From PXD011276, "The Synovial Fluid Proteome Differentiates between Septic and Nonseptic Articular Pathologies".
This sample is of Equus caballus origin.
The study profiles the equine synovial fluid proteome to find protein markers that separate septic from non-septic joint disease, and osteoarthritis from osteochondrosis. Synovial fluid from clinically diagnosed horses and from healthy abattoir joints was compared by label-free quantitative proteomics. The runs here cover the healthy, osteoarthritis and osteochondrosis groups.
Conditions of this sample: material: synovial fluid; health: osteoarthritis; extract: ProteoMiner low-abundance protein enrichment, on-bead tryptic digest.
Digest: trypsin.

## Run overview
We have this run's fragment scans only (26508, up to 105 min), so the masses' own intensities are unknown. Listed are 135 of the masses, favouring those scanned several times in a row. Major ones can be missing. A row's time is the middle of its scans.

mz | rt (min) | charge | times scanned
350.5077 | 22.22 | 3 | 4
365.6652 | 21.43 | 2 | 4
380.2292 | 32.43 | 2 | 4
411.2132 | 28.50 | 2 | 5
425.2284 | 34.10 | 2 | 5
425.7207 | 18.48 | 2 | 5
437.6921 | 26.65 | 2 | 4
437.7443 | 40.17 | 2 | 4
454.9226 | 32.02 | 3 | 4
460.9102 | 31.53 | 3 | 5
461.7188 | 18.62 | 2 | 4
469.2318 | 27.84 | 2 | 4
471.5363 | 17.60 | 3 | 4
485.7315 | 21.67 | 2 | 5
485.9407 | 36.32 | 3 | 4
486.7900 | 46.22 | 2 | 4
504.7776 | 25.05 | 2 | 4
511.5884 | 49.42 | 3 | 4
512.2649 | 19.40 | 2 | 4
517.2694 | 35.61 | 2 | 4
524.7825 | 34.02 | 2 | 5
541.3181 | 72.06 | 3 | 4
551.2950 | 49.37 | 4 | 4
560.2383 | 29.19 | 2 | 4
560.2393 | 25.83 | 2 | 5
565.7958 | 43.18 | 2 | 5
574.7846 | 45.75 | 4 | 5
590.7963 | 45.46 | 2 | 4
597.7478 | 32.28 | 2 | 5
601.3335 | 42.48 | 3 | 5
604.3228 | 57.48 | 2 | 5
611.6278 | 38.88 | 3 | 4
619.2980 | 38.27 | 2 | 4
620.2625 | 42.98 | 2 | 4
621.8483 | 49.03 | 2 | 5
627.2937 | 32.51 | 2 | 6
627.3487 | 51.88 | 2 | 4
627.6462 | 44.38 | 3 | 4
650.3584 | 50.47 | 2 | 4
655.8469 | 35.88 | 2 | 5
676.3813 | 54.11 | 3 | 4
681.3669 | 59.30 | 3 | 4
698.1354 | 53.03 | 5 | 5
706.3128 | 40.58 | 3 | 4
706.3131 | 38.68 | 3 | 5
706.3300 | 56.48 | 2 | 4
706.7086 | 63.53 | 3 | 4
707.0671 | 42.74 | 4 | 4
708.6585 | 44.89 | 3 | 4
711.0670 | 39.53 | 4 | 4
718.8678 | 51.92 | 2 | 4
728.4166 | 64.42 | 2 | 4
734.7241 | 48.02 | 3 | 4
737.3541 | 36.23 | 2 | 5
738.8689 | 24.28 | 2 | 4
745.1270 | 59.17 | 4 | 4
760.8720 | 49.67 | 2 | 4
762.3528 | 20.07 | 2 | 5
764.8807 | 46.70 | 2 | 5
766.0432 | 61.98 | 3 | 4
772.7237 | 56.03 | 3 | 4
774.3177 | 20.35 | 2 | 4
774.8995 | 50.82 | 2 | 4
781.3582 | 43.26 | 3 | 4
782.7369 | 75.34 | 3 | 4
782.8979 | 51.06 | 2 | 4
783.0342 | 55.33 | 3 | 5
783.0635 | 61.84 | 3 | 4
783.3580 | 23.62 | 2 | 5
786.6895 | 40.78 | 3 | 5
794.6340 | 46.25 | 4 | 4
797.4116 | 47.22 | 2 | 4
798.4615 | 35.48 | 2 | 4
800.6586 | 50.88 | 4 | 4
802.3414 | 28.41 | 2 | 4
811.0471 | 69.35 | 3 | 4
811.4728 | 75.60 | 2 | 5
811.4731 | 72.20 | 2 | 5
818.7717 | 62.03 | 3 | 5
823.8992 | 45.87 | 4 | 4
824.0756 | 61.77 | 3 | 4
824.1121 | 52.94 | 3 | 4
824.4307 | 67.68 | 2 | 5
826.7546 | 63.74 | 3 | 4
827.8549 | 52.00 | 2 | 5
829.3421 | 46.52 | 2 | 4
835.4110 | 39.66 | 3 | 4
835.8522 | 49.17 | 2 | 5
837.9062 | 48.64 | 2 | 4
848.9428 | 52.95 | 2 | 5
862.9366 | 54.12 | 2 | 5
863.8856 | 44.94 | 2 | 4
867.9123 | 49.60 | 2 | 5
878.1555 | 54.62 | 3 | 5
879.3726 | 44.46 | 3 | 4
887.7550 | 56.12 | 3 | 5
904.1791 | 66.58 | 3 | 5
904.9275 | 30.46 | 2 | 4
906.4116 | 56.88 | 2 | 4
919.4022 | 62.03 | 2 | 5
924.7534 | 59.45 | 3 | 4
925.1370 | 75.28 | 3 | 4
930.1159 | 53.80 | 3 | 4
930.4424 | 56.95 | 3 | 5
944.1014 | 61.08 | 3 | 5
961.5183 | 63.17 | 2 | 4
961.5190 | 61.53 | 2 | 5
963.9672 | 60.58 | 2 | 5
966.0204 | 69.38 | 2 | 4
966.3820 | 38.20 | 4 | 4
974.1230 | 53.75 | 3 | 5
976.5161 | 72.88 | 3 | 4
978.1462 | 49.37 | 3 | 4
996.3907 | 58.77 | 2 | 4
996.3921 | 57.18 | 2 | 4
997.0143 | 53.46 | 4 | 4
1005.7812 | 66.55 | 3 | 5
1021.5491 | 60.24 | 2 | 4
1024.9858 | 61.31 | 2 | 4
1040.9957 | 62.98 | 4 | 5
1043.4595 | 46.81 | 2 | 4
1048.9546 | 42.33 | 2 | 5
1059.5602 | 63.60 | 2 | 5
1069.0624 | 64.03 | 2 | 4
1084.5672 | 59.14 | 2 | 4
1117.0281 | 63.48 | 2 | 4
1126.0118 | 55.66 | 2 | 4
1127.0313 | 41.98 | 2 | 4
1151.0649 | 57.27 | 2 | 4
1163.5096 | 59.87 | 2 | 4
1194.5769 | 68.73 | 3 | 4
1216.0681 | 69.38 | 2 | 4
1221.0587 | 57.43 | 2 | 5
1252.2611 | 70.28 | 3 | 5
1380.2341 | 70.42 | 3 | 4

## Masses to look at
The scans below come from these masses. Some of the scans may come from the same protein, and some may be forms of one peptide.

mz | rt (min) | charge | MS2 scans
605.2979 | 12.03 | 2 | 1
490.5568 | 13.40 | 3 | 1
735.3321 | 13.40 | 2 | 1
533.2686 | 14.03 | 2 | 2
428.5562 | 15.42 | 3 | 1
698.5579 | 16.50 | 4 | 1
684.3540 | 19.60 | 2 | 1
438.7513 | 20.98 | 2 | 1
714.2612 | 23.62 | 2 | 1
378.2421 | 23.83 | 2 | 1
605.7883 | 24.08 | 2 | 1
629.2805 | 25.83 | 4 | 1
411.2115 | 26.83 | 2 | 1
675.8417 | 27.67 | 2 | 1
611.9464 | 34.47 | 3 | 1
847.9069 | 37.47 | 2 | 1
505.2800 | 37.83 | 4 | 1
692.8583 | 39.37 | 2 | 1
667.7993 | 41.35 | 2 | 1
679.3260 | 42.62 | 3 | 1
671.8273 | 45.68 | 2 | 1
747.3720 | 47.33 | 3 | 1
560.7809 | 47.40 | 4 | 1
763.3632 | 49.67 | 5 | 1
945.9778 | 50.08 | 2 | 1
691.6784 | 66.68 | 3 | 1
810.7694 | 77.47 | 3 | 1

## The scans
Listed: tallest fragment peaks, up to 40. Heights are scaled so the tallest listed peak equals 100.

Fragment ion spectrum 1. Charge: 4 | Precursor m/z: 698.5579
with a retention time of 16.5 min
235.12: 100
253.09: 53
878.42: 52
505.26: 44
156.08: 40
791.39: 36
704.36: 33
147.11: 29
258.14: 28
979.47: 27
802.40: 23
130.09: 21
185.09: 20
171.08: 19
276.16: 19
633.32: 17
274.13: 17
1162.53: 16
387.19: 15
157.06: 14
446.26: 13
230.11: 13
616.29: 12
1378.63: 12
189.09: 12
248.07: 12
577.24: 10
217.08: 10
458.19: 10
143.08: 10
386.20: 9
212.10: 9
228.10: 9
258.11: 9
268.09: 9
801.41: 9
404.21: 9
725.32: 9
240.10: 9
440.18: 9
Putative peptide: HN(+0.98)GGKTEHLASC(+57.02)SEDSTTSSAQTQEK
Confidence: very likely
From: Thiol proteinase inhibitor (KNG1, A0A5F5PUE2)
Peak identities: y1-NH3+ (130.09) | y1+ (147.11) | ST-H2O internal (171.08) | ST internal (189.09) | QT-H2O internal (212.10) | SE internal (217.08) | QT internal (230.11) | QE-H2O internal (240.10) | SC(+57.02) internal (248.07) | b2+ (253.09) | QE internal (258.11) | y2-H2O+ (258.14) | y2+ (276.16) | y3-H2O+ (386.20) | y3-NH3+ (387.19) | y3+ (404.21) | y4+ (505.26) | y5-NH3+ (616.29) | y5+ (633.32) | y6+ (704.36) | b7+ (725.32) | y7+ (791.39) | y8+ (878.42) | y9+ (979.47)

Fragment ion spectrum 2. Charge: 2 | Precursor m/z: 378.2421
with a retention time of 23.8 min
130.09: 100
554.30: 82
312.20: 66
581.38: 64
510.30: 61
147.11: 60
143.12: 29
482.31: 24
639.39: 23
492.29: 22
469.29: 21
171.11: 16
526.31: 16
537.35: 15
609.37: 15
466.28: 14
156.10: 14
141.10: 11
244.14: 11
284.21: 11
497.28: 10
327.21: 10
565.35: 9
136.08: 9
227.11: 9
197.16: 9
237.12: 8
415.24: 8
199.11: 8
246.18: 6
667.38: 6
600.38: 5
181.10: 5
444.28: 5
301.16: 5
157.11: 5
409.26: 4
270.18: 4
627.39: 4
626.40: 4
Putative peptide: unknown

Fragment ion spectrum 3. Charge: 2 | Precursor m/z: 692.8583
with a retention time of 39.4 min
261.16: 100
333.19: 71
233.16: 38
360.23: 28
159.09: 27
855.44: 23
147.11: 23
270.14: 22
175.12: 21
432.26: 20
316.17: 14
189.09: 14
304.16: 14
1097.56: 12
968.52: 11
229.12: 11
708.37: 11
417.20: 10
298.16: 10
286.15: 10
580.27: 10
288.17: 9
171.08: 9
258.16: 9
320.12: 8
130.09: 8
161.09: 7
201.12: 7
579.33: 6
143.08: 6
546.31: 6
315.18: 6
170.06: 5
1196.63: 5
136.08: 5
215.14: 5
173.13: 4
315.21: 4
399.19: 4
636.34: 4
Putative peptide: STVEIFKFEER
Confidence: near certain
From: Paraoxonase (PON3, A0A9L0RNJ9)
Peak identities: a2+ (161.09) | b2-H2O+ (171.08) | y1+ (175.12) | b2+ (189.09) | b3-H2O+ (270.14) | y2-H2O+ (286.15) | y2+ (304.16) | b4-H2O+ (399.19) | b4+ (417.20) | y4+ (580.27) | y5+ (708.37) | y6+ (855.44) | y7+ (968.52) | y8+ (1097.56) | y9+ (1196.63)

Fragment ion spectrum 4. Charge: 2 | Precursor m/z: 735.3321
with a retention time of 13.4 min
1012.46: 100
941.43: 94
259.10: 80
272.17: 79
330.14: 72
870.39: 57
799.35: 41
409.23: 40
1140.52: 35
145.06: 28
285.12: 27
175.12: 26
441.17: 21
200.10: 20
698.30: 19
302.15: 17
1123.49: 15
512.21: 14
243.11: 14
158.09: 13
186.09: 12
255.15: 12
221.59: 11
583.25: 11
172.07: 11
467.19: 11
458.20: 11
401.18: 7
Putative peptide: SGNAQAAATC(+57.02)EHPR
Confidence: near certain
From: Lactoperoxidase (PXDN, A0A9L0TF86)
Peak identities: b2+ (145.06) | y1-NH3+ (158.09) | GN internal (172.07) | y1+ (175.12) | NA internal (186.09) | AQ internal (200.10) | GNA internal (243.11) | y2-NH3+ (255.15) | b3+ (259.10) | y2+ (272.17) | a4+ (302.15) | b4+ (330.14) | y3+ (409.23) | b5-NH3+ (441.17) | b5+ (458.20) | b6-NH3+ (512.21) | b7-NH3+ (583.25) | y5+ (698.30) | y6+ (799.35) | y7+ (870.39) | y8+ (941.43) | y9+ (1012.46) | y10-NH3+ (1123.49) | y10+ (1140.52)

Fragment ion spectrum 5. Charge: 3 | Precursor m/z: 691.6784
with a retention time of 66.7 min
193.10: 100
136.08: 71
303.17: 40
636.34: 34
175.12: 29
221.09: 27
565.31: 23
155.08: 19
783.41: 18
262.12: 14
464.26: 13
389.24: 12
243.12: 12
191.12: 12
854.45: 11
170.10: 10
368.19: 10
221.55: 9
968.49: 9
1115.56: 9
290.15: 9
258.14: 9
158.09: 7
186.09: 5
Putative peptide: GYEPGVNAGIFNAFATAAFR
Confidence: very likely
From: Lactoperoxidase (PXDN, A0A9L0TF86)
Peak identities: Y immonium (136.08) | PG internal (155.08) | y1-NH3+ (158.09) | y1+ (175.12) | NA internal (186.09) | a2+ (193.10) | b2+ (221.09) | FN internal (262.12) | AFA internal (290.15) | PGVN internal (368.19) | y4+ (464.26) | y5+ (565.31) | y6+ (636.34) | y7+ (783.41) | y8+ (854.45) | y9+ (968.49) | y10+ (1115.56)

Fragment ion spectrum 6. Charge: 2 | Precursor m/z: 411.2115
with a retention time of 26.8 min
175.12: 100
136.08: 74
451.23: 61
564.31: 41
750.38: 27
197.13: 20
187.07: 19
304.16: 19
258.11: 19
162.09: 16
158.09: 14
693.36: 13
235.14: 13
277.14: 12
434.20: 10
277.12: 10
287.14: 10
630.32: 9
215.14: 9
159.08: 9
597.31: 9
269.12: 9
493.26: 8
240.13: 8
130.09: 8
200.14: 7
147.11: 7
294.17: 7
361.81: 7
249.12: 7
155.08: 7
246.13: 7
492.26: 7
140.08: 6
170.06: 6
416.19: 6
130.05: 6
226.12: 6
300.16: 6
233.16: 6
Putative peptide: AGEIFER
Confidence: near certain
From: Lactoperoxidase (PXDN, A0A9L0TF86)
Peak identities: y1-NH3+ (158.09) | GE-CO internal (159.08) | y1+ (175.12) | GE internal (187.07) | FE-CO internal (249.12) | b3+ (258.11) | FE internal (277.12) | y2-NH3+ (287.14) | GEI internal (300.16) | y2+ (304.16) | y3-NH3+ (434.20) | y3+ (451.23) | y4+ (564.31) | y5+ (693.36) | y6+ (750.38)

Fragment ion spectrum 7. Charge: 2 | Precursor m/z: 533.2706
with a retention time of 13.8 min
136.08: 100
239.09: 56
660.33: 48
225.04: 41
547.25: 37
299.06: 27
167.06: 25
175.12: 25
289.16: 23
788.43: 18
Putative peptide: YNKIEENR
Confidence: near certain
From: Extracellular matrix protein 2 (ECM2, A0A9L0T2T3)
Peak identities: Y immonium (136.08) | y1+ (175.12) | y2+ (289.16) | y4+ (547.25) | y5+ (660.33) | y6+ (788.43)

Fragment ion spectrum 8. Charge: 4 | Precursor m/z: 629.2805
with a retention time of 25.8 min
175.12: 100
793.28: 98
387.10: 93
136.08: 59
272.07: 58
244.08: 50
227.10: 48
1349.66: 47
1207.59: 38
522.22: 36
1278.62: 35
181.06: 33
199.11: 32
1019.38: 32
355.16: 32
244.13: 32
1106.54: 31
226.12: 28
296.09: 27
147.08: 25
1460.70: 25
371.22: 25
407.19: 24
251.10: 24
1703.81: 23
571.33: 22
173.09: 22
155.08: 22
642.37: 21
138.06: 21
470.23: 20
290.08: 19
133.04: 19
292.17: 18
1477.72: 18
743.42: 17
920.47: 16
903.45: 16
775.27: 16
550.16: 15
Putative peptide: EC(+57.02)DYKDPEQAATGEC(+57.02)TATVGRR
Confidence: very likely
From: Thiol proteinase inhibitor (KNG1, A0A5F5PUE2)
Peak identities: C(cam) immonium (133.04) | Y immonium (136.08) | AT-H2O internal (155.08) | AT internal (173.09) | y1+ (175.12) | PE-CO internal (199.11) | PE internal (227.10) | KD internal (244.13) | b2-H2O+ (272.07) | b2+ (290.08) | YK internal (292.17) | PEQ internal (355.16) | y3-NH3+ (371.22) | b3-H2O+ (387.10) | DYK internal (407.19) | KDPE internal (470.23) | DYKD internal (522.22) | b4-H2O+ (550.16) | y5-NH3+ (571.33) | y6-NH3+ (642.37) | y7-NH3+ (743.42) | b6-H2O+ (793.28) | y8-NH3+ (903.45) | y8+ (920.47) | b8-H2O+ (1019.38) | y10+ (1106.54) | y11+ (1207.59) | y12+ (1278.62) | y13+ (1349.66) | y14-NH3+ (1460.70) | y14+ (1477.72) | y16+ (1703.81)

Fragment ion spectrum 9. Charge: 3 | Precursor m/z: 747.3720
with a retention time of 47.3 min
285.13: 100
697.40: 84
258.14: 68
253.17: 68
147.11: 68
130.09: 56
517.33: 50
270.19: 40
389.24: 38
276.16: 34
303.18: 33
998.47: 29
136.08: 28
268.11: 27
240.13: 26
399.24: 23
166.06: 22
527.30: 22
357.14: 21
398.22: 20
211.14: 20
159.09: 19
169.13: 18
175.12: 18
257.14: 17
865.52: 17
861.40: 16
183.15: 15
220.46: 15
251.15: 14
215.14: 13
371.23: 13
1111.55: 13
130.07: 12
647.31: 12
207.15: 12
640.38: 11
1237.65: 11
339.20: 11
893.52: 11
Putative peptide: FHISPEGFLTIHDVGTADAGR
Confidence: very likely
From: Lactoperoxidase (PXDN, A0A9L0TF86)
Peak identities: y1+ (175.12) | VGT-H2O internal (240.13) | a2+ (257.14) | VGT internal (258.14) | b2+ (285.13) | y3+ (303.18) | b3+ (398.22) | y7+ (647.31) | y9+ (861.40) | y10+ (998.47) | y11+ (1111.55)

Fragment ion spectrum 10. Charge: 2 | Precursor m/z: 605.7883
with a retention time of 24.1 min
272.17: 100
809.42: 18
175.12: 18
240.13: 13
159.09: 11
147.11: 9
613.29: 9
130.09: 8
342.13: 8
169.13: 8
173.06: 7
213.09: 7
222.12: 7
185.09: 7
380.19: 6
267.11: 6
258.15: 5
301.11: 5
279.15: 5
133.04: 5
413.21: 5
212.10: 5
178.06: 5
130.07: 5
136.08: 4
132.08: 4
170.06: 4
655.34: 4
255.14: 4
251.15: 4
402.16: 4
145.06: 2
Putative peptide: GDQTPVPEDPR
Confidence: near certain
From: Lactoperoxidase (PXDN, A0A9L0TF86)
Peak identities: a2+ (145.06) | b2+ (173.06) | y1+ (175.12) | DP-CO internal (185.09) | DP internal (213.09) | y2-NH3+ (255.14) | y2+ (272.17) | b3+ (301.11) | PED internal (342.13) | b4+ (402.16) | y5+ (613.29) | y7+ (809.42)

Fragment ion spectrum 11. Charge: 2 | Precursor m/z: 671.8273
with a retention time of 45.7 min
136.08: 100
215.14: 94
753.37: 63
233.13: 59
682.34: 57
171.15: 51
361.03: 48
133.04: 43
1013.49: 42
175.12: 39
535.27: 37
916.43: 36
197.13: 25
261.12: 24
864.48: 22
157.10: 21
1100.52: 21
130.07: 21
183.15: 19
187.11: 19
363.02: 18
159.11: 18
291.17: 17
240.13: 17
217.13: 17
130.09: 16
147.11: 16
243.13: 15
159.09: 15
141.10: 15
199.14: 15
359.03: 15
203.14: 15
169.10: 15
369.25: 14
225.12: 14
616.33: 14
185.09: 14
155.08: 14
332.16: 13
Putative peptide: EISPYAFSC(+57.02)IR
Confidence: near certain
From: Extracellular matrix protein 2 (ECM2, A0A9L0T2T3)
Peak identities: C(cam) immonium (133.04) | Y immonium (136.08) | SP-CO internal (157.10) | y1+ (175.12) | SP internal (185.09) | a2+ (215.14) | b2-H2O+ (225.12) | PY-CO internal (233.13) | b2+ (243.13) | PY internal (261.12) | PYA internal (332.16) | y4+ (535.27) | y5+ (682.34) | y6+ (753.37) | y7+ (916.43) | y8+ (1013.49) | y9+ (1100.52)

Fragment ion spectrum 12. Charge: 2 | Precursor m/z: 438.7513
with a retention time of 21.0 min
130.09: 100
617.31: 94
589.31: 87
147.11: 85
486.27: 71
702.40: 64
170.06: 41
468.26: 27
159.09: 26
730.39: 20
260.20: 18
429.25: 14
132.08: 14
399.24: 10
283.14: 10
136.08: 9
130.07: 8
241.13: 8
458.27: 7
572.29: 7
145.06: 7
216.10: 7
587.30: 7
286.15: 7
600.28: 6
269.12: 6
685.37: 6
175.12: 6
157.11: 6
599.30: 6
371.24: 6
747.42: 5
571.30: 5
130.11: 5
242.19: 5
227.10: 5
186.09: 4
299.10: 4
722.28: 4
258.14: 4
Putative peptide: REISMLK
Confidence: near certain
From: Thiol proteinase inhibitor (KNG1, A0A5F5PUE2)
Peak identities: y1-NH3+ (130.09) | y1+ (147.11) | y2-H2O+ (242.19) | y2+ (260.20) | b2-NH3+ (269.12) | b2+ (286.15) | a3+ (371.24) | b3+ (399.24) | a4+ (458.27) | b4-H2O+ (468.26) | b4+ (486.27) | a5+ (589.31) | b5-H2O+ (599.30) | b5-NH3+ (600.28) | b5+ (617.31) | a6+ (702.40) | b6+ (730.39)

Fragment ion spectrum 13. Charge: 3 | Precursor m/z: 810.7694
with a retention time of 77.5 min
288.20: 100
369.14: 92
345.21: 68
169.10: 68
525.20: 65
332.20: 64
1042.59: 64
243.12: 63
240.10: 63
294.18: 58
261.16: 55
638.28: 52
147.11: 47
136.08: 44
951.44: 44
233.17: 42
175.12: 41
Putative peptide: C(+39.99)MHLLLEAVPAVAPQTSILDLR
Confidence: long shot
From: Lactoperoxidase (PXDN, A0A9L0TF86), if the peptide is right
Peak identities: y1+ (175.12) | y2+ (288.20) | b4+ (525.20) | b5+ (638.28) | b8+ (951.44) | y9+ (1042.59)

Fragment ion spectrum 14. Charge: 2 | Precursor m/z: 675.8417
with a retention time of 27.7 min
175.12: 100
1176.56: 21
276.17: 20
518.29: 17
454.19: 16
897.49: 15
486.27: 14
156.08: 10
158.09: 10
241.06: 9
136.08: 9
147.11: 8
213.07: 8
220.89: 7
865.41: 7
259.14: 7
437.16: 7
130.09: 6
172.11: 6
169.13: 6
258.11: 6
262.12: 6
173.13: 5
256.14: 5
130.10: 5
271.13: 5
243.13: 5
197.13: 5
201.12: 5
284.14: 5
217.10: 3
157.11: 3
Putative peptide: C(+39.99)PGRPWKPVDR
Confidence: toss-up
From: Thiol proteinase inhibitor (KNG1, A0A5F5PUE2), if the peptide is right
Peak identities: y1-H2O+ (157.11) | y1-NH3+ (158.09) | PV-CO internal (169.13) | y1+ (175.12) | PV internal (197.13) | a2+ (213.07) | b2+ (241.06) | PW-CO internal (256.14) | PW internal (284.14) | b4-NH3+ (437.16) | b4+ (454.19) | y4+ (486.27) | y8-H2O++ (518.29) | b7+ (865.41) | y7+ (897.49) | b10+ (1176.56)

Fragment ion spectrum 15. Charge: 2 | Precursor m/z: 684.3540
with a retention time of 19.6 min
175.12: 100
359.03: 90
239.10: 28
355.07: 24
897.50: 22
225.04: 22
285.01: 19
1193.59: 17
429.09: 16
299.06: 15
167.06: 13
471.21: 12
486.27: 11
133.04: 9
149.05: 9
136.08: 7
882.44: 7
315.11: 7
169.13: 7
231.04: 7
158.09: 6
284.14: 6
Putative peptide: C(+57.02)PGRPWKPVDR
Confidence: very likely
From: Thiol proteinase inhibitor (KNG1, A0A5F5PUE2)
Peak identities: a1+ (133.04) | y1-NH3+ (158.09) | y1+ (175.12) | PW internal (284.14) | b3+ (315.11) | b4+ (471.21) | y4+ (486.27) | b7+ (882.44) | y7+ (897.50) | b10+ (1193.59)

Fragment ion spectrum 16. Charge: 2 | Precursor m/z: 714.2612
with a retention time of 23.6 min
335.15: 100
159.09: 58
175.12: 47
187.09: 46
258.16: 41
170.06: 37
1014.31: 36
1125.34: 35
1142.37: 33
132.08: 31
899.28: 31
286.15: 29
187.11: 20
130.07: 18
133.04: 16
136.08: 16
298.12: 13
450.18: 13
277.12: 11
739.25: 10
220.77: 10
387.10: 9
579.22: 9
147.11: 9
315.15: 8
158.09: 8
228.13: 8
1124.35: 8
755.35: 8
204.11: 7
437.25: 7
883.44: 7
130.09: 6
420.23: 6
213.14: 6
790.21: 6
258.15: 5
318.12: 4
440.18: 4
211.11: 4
Putative peptide: VWQDC(+57.02)C(+57.02)EDC(+57.02)R
Confidence: near certain
From: Lactoperoxidase (PXDN, A0A9L0TF86)
Peak identities: C(cam) immonium (133.04) | y1-NH3+ (158.09) | W immonium (159.09) | y1+ (175.12) | a2+ (258.16) | b2+ (286.15) | WQ internal (315.15) | y2-NH3+ (318.12) | y2+ (335.15) | y3+ (450.18) | y4+ (579.22) | y5+ (739.25) | y6+ (899.28) | y7+ (1014.31) | y8-H2O+ (1124.35) | y8-NH3+ (1125.34) | y8+ (1142.37)

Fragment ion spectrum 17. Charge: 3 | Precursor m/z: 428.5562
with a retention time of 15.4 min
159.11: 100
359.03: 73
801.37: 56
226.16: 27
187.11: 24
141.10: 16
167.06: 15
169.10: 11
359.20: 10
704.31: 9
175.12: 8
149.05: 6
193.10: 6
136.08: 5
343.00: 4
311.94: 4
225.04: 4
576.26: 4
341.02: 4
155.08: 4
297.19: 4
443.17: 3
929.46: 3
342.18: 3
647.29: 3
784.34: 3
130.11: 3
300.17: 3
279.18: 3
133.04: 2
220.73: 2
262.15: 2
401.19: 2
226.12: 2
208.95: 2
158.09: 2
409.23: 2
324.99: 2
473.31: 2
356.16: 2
Putative peptide: SVAPKPGAGC(+57.02)PSR
Confidence: near certain
From: Lactoperoxidase (PXDN, A0A9L0TF86)
Peak identities: C(cam) immonium (133.04) | PG internal (155.08) | y1-NH3+ (158.09) | a2+ (159.11) | b2-H2O+ (169.10) | y1+ (175.12) | b2+ (187.11) | PGA internal (226.12) | PK internal (226.16) | y2+ (262.15) | APK internal (297.19) | y3-NH3+ (342.18) | y3+ (359.20) | y8++ (401.19) | PGAGC(+57.02) internal (443.17) | y5+ (576.26) | y6+ (647.29) | y7+ (704.31) | y8-NH3+ (784.34) | y8+ (801.37) | y9+ (929.46)

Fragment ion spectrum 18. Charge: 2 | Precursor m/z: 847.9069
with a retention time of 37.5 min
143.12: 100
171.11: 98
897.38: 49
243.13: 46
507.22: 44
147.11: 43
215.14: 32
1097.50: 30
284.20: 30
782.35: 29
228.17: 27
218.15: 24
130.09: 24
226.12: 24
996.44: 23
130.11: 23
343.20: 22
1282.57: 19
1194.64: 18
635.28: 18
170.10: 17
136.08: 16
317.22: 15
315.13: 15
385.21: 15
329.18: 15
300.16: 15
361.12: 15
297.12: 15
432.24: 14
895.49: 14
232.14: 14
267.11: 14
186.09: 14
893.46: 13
Putative peptide: AVIEGQTVDFQC(+57.02)EAK
Confidence: near certain
From: Lactoperoxidase (PXDN, A0A9L0TF86)
Peak identities: y1-NH3+ (130.09) | a2+ (143.12) | y1+ (147.11) | b2+ (171.11) | GQ internal (186.09) | IE-CO internal (215.14) | y2+ (218.15) | IE internal (243.13) | b3+ (284.20) | EGQ-H2O internal (297.12) | IEG internal (300.16) | EGQ internal (315.13) | y3-H2O+ (329.18) | C(+57.02)EA internal (361.12) | y4+ (507.22) | y5+ (635.28) | y6+ (782.35) | y7+ (897.38) | y8+ (996.44) | y9+ (1097.50) | y11+ (1282.57)

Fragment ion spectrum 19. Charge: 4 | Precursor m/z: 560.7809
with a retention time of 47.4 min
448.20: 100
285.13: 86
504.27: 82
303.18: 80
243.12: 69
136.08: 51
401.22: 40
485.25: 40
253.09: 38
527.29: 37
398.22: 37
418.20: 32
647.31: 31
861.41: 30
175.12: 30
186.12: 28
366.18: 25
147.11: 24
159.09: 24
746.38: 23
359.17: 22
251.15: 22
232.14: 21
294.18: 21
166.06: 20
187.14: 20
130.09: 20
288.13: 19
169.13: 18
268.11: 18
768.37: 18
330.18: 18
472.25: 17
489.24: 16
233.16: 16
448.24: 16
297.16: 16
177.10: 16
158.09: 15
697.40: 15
Same neutral mass as scan 9, in a different charge state and at about the same time. Shared peaks include scan 9's b2+, b3+, y1+, y3+, y7+ and y9+.
Putative peptide: FHISPEGFLTIHDVGTADAGR
Confidence: near certain
From: Lactoperoxidase (PXDN, A0A9L0TF86)
Peak identities: y1-NH3+ (158.09) | y1+ (175.12) | y2+ (232.14) | b2+ (285.13) | y3+ (303.18) | IHD internal (366.18) | b3+ (398.22) | y4+ (418.20) | b4+ (485.25) | y5+ (489.24) | y7+ (647.31) | y8+ (746.38) | b7+ (768.37) | y9+ (861.41)

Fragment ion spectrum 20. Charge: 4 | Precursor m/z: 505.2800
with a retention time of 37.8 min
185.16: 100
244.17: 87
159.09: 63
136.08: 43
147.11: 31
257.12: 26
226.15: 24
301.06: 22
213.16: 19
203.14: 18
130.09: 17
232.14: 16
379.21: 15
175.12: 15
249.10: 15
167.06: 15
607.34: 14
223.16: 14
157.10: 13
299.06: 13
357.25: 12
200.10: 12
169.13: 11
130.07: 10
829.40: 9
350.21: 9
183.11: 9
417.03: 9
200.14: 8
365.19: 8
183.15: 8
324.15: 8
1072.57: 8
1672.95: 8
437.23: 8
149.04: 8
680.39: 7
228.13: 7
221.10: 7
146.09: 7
Putative peptide: IVGAQVQHITYQHWLPK
Confidence: very likely
From: Lactoperoxidase (PXDN, A0A9L0TF86)
Peak identities: y1-NH3+ (130.09) | Y immonium (136.08) | y1+ (147.11) | VG internal (157.10) | W immonium (159.09) | a2+ (185.16) | AQ internal (200.10) | QV-CO internal (200.14) | b2+ (213.16) | y2-H2O+ (226.15) | QV internal (228.13) | y2+ (244.17) | GAQ internal (257.12) | HW internal (324.15) | y3+ (357.25) | VQH internal (365.19) | QHI internal (379.21) | HWL internal (437.23) | y5+ (680.39) | y8+ (1072.57)

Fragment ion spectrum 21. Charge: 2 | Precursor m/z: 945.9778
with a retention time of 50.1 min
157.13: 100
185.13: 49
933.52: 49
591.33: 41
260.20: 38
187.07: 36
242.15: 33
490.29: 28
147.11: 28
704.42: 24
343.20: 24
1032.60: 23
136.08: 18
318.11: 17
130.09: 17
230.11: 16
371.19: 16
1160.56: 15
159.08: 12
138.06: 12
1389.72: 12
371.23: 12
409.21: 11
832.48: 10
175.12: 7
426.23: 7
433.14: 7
Putative peptide: AIGEMDNQVTQLTTELK
Confidence: near certain
From: Collectin-11 (COLEC11, A0A5F5PL57)
Peak identities: y1-NH3+ (130.09) | y1+ (147.11) | a2+ (157.13) | GE-CO internal (159.08) | b2+ (185.13) | GE internal (187.07) | TQ internal (230.11) | b3+ (242.15) | y2+ (260.20) | GEM internal (318.11) | a4+ (343.20) | b4+ (371.19) | y3-H2O+ (371.23) | GEMD internal (433.14) | y4+ (490.29) | y5+ (591.33) | y6+ (704.42) | y7+ (832.48) | y8+ (933.52) | y9+ (1032.60) | y12+ (1389.72)

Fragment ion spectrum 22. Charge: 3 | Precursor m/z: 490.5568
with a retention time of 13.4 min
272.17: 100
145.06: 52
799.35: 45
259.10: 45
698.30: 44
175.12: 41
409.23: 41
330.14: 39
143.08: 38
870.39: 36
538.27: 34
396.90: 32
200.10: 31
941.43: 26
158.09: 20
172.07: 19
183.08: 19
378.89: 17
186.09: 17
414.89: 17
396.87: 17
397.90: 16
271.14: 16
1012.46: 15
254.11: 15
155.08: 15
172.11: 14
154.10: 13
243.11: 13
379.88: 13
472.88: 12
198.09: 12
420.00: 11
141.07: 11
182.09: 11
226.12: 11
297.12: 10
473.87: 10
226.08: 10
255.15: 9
The same neutral mass as scan 4, at another charge and at about the same time. Recurring here: scan 4's y1+, y2+, y3+, y5+, y6+, y7+, y8+ and y9+.
Putative peptide: SGNAQAAATC(+57.02)EHPR
Confidence: near certain
From: Lactoperoxidase (PXDN, A0A9L0TF86)
Peak identities: AA internal (143.08) | b2+ (145.06) | y1-NH3+ (158.09) | GN internal (172.07) | AQ-CO internal (172.11) | y1+ (175.12) | NA internal (186.09) | AQ internal (200.10) | GNA internal (243.11) | y2-NH3+ (255.15) | b3+ (259.10) | AQA internal (271.14) | y2+ (272.17) | b4+ (330.14) | y3+ (409.23) | y4+ (538.27) | y5+ (698.30) | y6+ (799.35) | y7+ (870.39) | y8+ (941.43) | y9+ (1012.46)

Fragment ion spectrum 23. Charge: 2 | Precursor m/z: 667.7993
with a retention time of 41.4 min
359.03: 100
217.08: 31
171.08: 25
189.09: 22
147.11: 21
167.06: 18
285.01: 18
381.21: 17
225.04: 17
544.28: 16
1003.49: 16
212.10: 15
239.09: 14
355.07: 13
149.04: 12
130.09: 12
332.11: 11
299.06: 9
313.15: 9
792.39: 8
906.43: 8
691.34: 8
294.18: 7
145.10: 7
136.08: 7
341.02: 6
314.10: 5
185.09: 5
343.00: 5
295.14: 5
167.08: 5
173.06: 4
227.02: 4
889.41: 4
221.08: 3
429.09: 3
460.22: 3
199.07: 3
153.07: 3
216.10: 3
Putative peptide: TDDPNTFYSFK
Confidence: near certain
From: Thiol proteinase inhibitor (KNG1, A0A5F5PUE2)
Peak identities: y1-NH3+ (130.09) | Y immonium (136.08) | y1+ (147.11) | a2+ (189.09) | b2-H2O+ (199.07) | b2+ (217.08) | y2+ (294.18) | PNT-H2O internal (295.14) | PNT internal (313.15) | b3-H2O+ (314.10) | b3+ (332.11) | y3+ (381.21) | PNTF internal (460.22) | y4+ (544.28) | y5+ (691.34) | y6+ (792.39) | y7-NH3+ (889.41) | y7+ (906.43) | y8+ (1003.49)

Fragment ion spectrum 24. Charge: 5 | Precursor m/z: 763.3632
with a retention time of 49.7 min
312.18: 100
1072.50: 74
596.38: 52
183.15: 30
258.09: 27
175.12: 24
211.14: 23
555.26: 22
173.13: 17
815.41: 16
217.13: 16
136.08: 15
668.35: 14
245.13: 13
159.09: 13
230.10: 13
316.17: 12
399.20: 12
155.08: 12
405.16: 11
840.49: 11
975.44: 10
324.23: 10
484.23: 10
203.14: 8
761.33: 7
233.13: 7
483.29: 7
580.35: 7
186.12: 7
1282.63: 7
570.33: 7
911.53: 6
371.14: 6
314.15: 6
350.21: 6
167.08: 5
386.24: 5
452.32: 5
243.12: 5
Putative peptide: SGKPLLPFATGPPTEC(+57.02)M(+15.99)RDENESPIPC(+57.02)FLAGDHR
Confidence: very likely
From: Lactoperoxidase (PXDN, A0A9L0TF86)
Peak identities: GP internal (155.08) | y1+ (175.12) | PL-CO internal (183.15) | GK internal (186.12) | PL internal (211.14) | PF-CO internal (217.13) | PC(+57.02)-CO internal (230.10) | PF internal (245.13) | PC(+57.02) internal (258.09) | y2+ (312.18) | PFA internal (316.17) | PLL internal (324.23) | y7-H2O++ (399.20) | PC(+57.02)F internal (405.16) | KPLL internal (452.32) | b5+ (483.29) | y4+ (484.23) | y5+ (555.26) | b6+ (596.38) | y6+ (668.35) | y7+ (815.41) | b8+ (840.49) | b9+ (911.53) | y8+ (975.44) | y9+ (1072.50) | y11+ (1282.63)

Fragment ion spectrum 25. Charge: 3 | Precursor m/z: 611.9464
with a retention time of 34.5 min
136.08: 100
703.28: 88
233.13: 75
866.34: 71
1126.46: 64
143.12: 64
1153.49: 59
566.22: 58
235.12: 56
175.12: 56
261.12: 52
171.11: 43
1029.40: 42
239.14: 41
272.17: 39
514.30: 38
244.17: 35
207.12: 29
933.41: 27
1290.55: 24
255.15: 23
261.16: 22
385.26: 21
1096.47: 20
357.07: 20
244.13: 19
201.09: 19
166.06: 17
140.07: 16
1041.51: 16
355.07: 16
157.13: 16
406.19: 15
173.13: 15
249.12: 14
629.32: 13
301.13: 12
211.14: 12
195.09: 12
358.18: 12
Putative peptide: VAEFPHGYGSC(+57.02)DEIPR
Confidence: near certain
From: Lactoperoxidase (PXDN, A0A9L0TF86)
Peak identities: Y immonium (136.08) | a2+ (143.12) | b2+ (171.11) | y1+ (175.12) | y2-NH3+ (255.15) | y2+ (272.17) | y3+ (385.26) | y4+ (514.30) | y5+ (629.32) | y8+ (933.41) | y9+ (1096.47) | y10+ (1153.49) | y11+ (1290.55)

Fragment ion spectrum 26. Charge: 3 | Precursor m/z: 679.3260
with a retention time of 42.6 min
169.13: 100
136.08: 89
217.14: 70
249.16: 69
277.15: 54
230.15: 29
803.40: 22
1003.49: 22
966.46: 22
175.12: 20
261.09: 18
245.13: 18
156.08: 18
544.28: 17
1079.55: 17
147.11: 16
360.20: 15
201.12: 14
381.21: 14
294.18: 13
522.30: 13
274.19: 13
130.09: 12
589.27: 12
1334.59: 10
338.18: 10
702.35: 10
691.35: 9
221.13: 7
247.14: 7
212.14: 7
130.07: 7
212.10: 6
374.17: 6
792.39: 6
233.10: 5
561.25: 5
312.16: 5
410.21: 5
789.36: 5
Compared with scan 23, the neutral mass is about 701.37 Da heavier. The peaks in common include scan 23's y1+, y2+, y3+, y4+, y5+, y6+ and y8+.
Putative peptide: IMEVTKTDDPNTFYSFK
Confidence: near certain
From: Thiol proteinase inhibitor (KNG1, A0A5F5PUE2)
Peak identities: y1-NH3+ (130.09) | Y immonium (136.08) | y1+ (147.11) | VT internal (201.12) | PN internal (212.10) | TK-H2O internal (212.14) | a2+ (217.14) | TK internal (230.15) | ME-CO internal (233.10) | b2+ (245.13) | ME internal (261.09) | y2-NH3+ (277.15) | y2+ (294.18) | b3+ (374.17) | y3+ (381.21) | y4+ (544.28) | y5+ (691.35) | y6+ (792.39) | y8+ (1003.49) | y11+ (1334.59)
Likely interfering peptide: IYLYTLNDNAR, charge 2, m/z 678.35; its peaks: y1+ (175.12) | y3+ (360.20) | y5+ (589.27) | y6+ (702.35) | y7+ (803.40) | y8+ (966.46) | y9+ (1079.55)

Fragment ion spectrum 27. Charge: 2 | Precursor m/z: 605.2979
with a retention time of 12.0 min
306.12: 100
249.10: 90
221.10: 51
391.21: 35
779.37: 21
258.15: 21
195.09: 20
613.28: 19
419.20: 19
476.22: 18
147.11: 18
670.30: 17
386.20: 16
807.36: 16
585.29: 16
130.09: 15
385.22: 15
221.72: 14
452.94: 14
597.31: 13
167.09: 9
Putative peptide: (-17.03)-QHGLGHGHQQK
Confidence: near certain
From: Thiol proteinase inhibitor (KNG1, A0A5F5PUE2)
Peak identities: y1-NH3+ (130.09) | y1+ (147.11) | HG-CO internal (167.09) | HG internal (195.09) | a2+ (221.10) | b2+ (249.10) | y2-NH3+ (258.15) | b3+ (306.12) | y3-H2O+ (385.22) | y3-NH3+ (386.20) | a4+ (391.21) | b4+ (419.20) | b5+ (476.22) | a6+ (585.29) | y5+ (597.31) | b6+ (613.28) | b7+ (670.30) | a8+ (779.37) | b8+ (807.36)

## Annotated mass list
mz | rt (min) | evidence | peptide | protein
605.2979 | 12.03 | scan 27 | (-17.03)-QHGLGHGHQQK | KNG1
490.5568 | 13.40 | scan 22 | SGNAQAAATC(+57.02)EHPR | PXDN
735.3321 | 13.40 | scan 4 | SGNAQAAATC(+57.02)EHPR | PXDN
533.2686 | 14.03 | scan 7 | YNKIEENR | ECM2
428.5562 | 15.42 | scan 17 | SVAPKPGAGC(+57.02)PSR | PXDN
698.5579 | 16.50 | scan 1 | HN(+0.98)GGKTEHLASC(+57.02)SEDSTTSSAQTQEK | KNG1
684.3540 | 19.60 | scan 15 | C(+57.02)PGRPWKPVDR | KNG1
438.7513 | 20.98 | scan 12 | REISMLK | KNG1
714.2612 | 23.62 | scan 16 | VWQDC(+57.02)C(+57.02)EDC(+57.02)R | PXDN
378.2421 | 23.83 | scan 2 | unknown | -
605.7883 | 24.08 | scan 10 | GDQTPVPEDPR | PXDN
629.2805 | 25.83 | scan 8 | EC(+57.02)DYKDPEQAATGEC(+57.02)TATVGRR | KNG1
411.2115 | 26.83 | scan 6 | AGEIFER | PXDN
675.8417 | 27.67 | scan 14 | C(+39.99)PGRPWKPVDR (only a guess) | KNG1, if the peptide is right
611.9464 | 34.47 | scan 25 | VAEFPHGYGSC(+57.02)DEIPR | PXDN
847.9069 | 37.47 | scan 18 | AVIEGQTVDFQC(+57.02)EAK | PXDN
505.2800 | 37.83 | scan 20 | IVGAQVQHITYQHWLPK | PXDN
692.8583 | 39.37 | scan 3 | STVEIFKFEER | PON3
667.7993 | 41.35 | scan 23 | TDDPNTFYSFK | KNG1
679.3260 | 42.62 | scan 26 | IMEVTKTDDPNTFYSFK | KNG1
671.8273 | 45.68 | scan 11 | EISPYAFSC(+57.02)IR | ECM2
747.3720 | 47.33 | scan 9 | FHISPEGFLTIHDVGTADAGR | PXDN
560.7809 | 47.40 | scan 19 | FHISPEGFLTIHDVGTADAGR | PXDN
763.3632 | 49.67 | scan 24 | SGKPLLPFATGPPTEC(+57.02)M(+15.99)RDENESPIPC(+57.02)FLAGDHR | PXDN
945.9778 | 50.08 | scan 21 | AIGEMDNQVTQLTTELK | COLEC11
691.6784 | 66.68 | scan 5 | GYEPGVNAGIFNAFATAAFR | PXDN
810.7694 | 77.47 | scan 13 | C(+39.99)MHLLLEAVPAVAPQTSILDLR (only a guess) | PXDN, if the peptide is right

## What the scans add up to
- Scans 1, 8, 12, 15, 23, 26 and 27: 7 peptides of Thiol proteinase inhibitor (KNG1, A0A5F5PUE2). These scans cover residues 58-74, 92-113, 376-382, 470-480, 528-553 and 623-633 of its 653 residues. Scan 14 may belong here too.
- Scans 4, 5, 6, 9, 10, 16, 17, 18, 19, 20, 22, 24 and 25: 11 peptides of Lactoperoxidase (PXDN, A0A9L0TF86). These scans cover residues 78-90, 264-277, 429-439, 494-508, 622-642, 726-732, 995-1028, 1072-1088, 1103-1122, 1342-1357 and 1362-1371 of its 1530 residues. Scan 13 may belong here too.
- Scans 7 and 11: 2 peptides of Extracellular matrix protein 2 (ECM2, A0A9L0T2T3). These scans cover residues 581-588 and 739-749 of its 762 residues.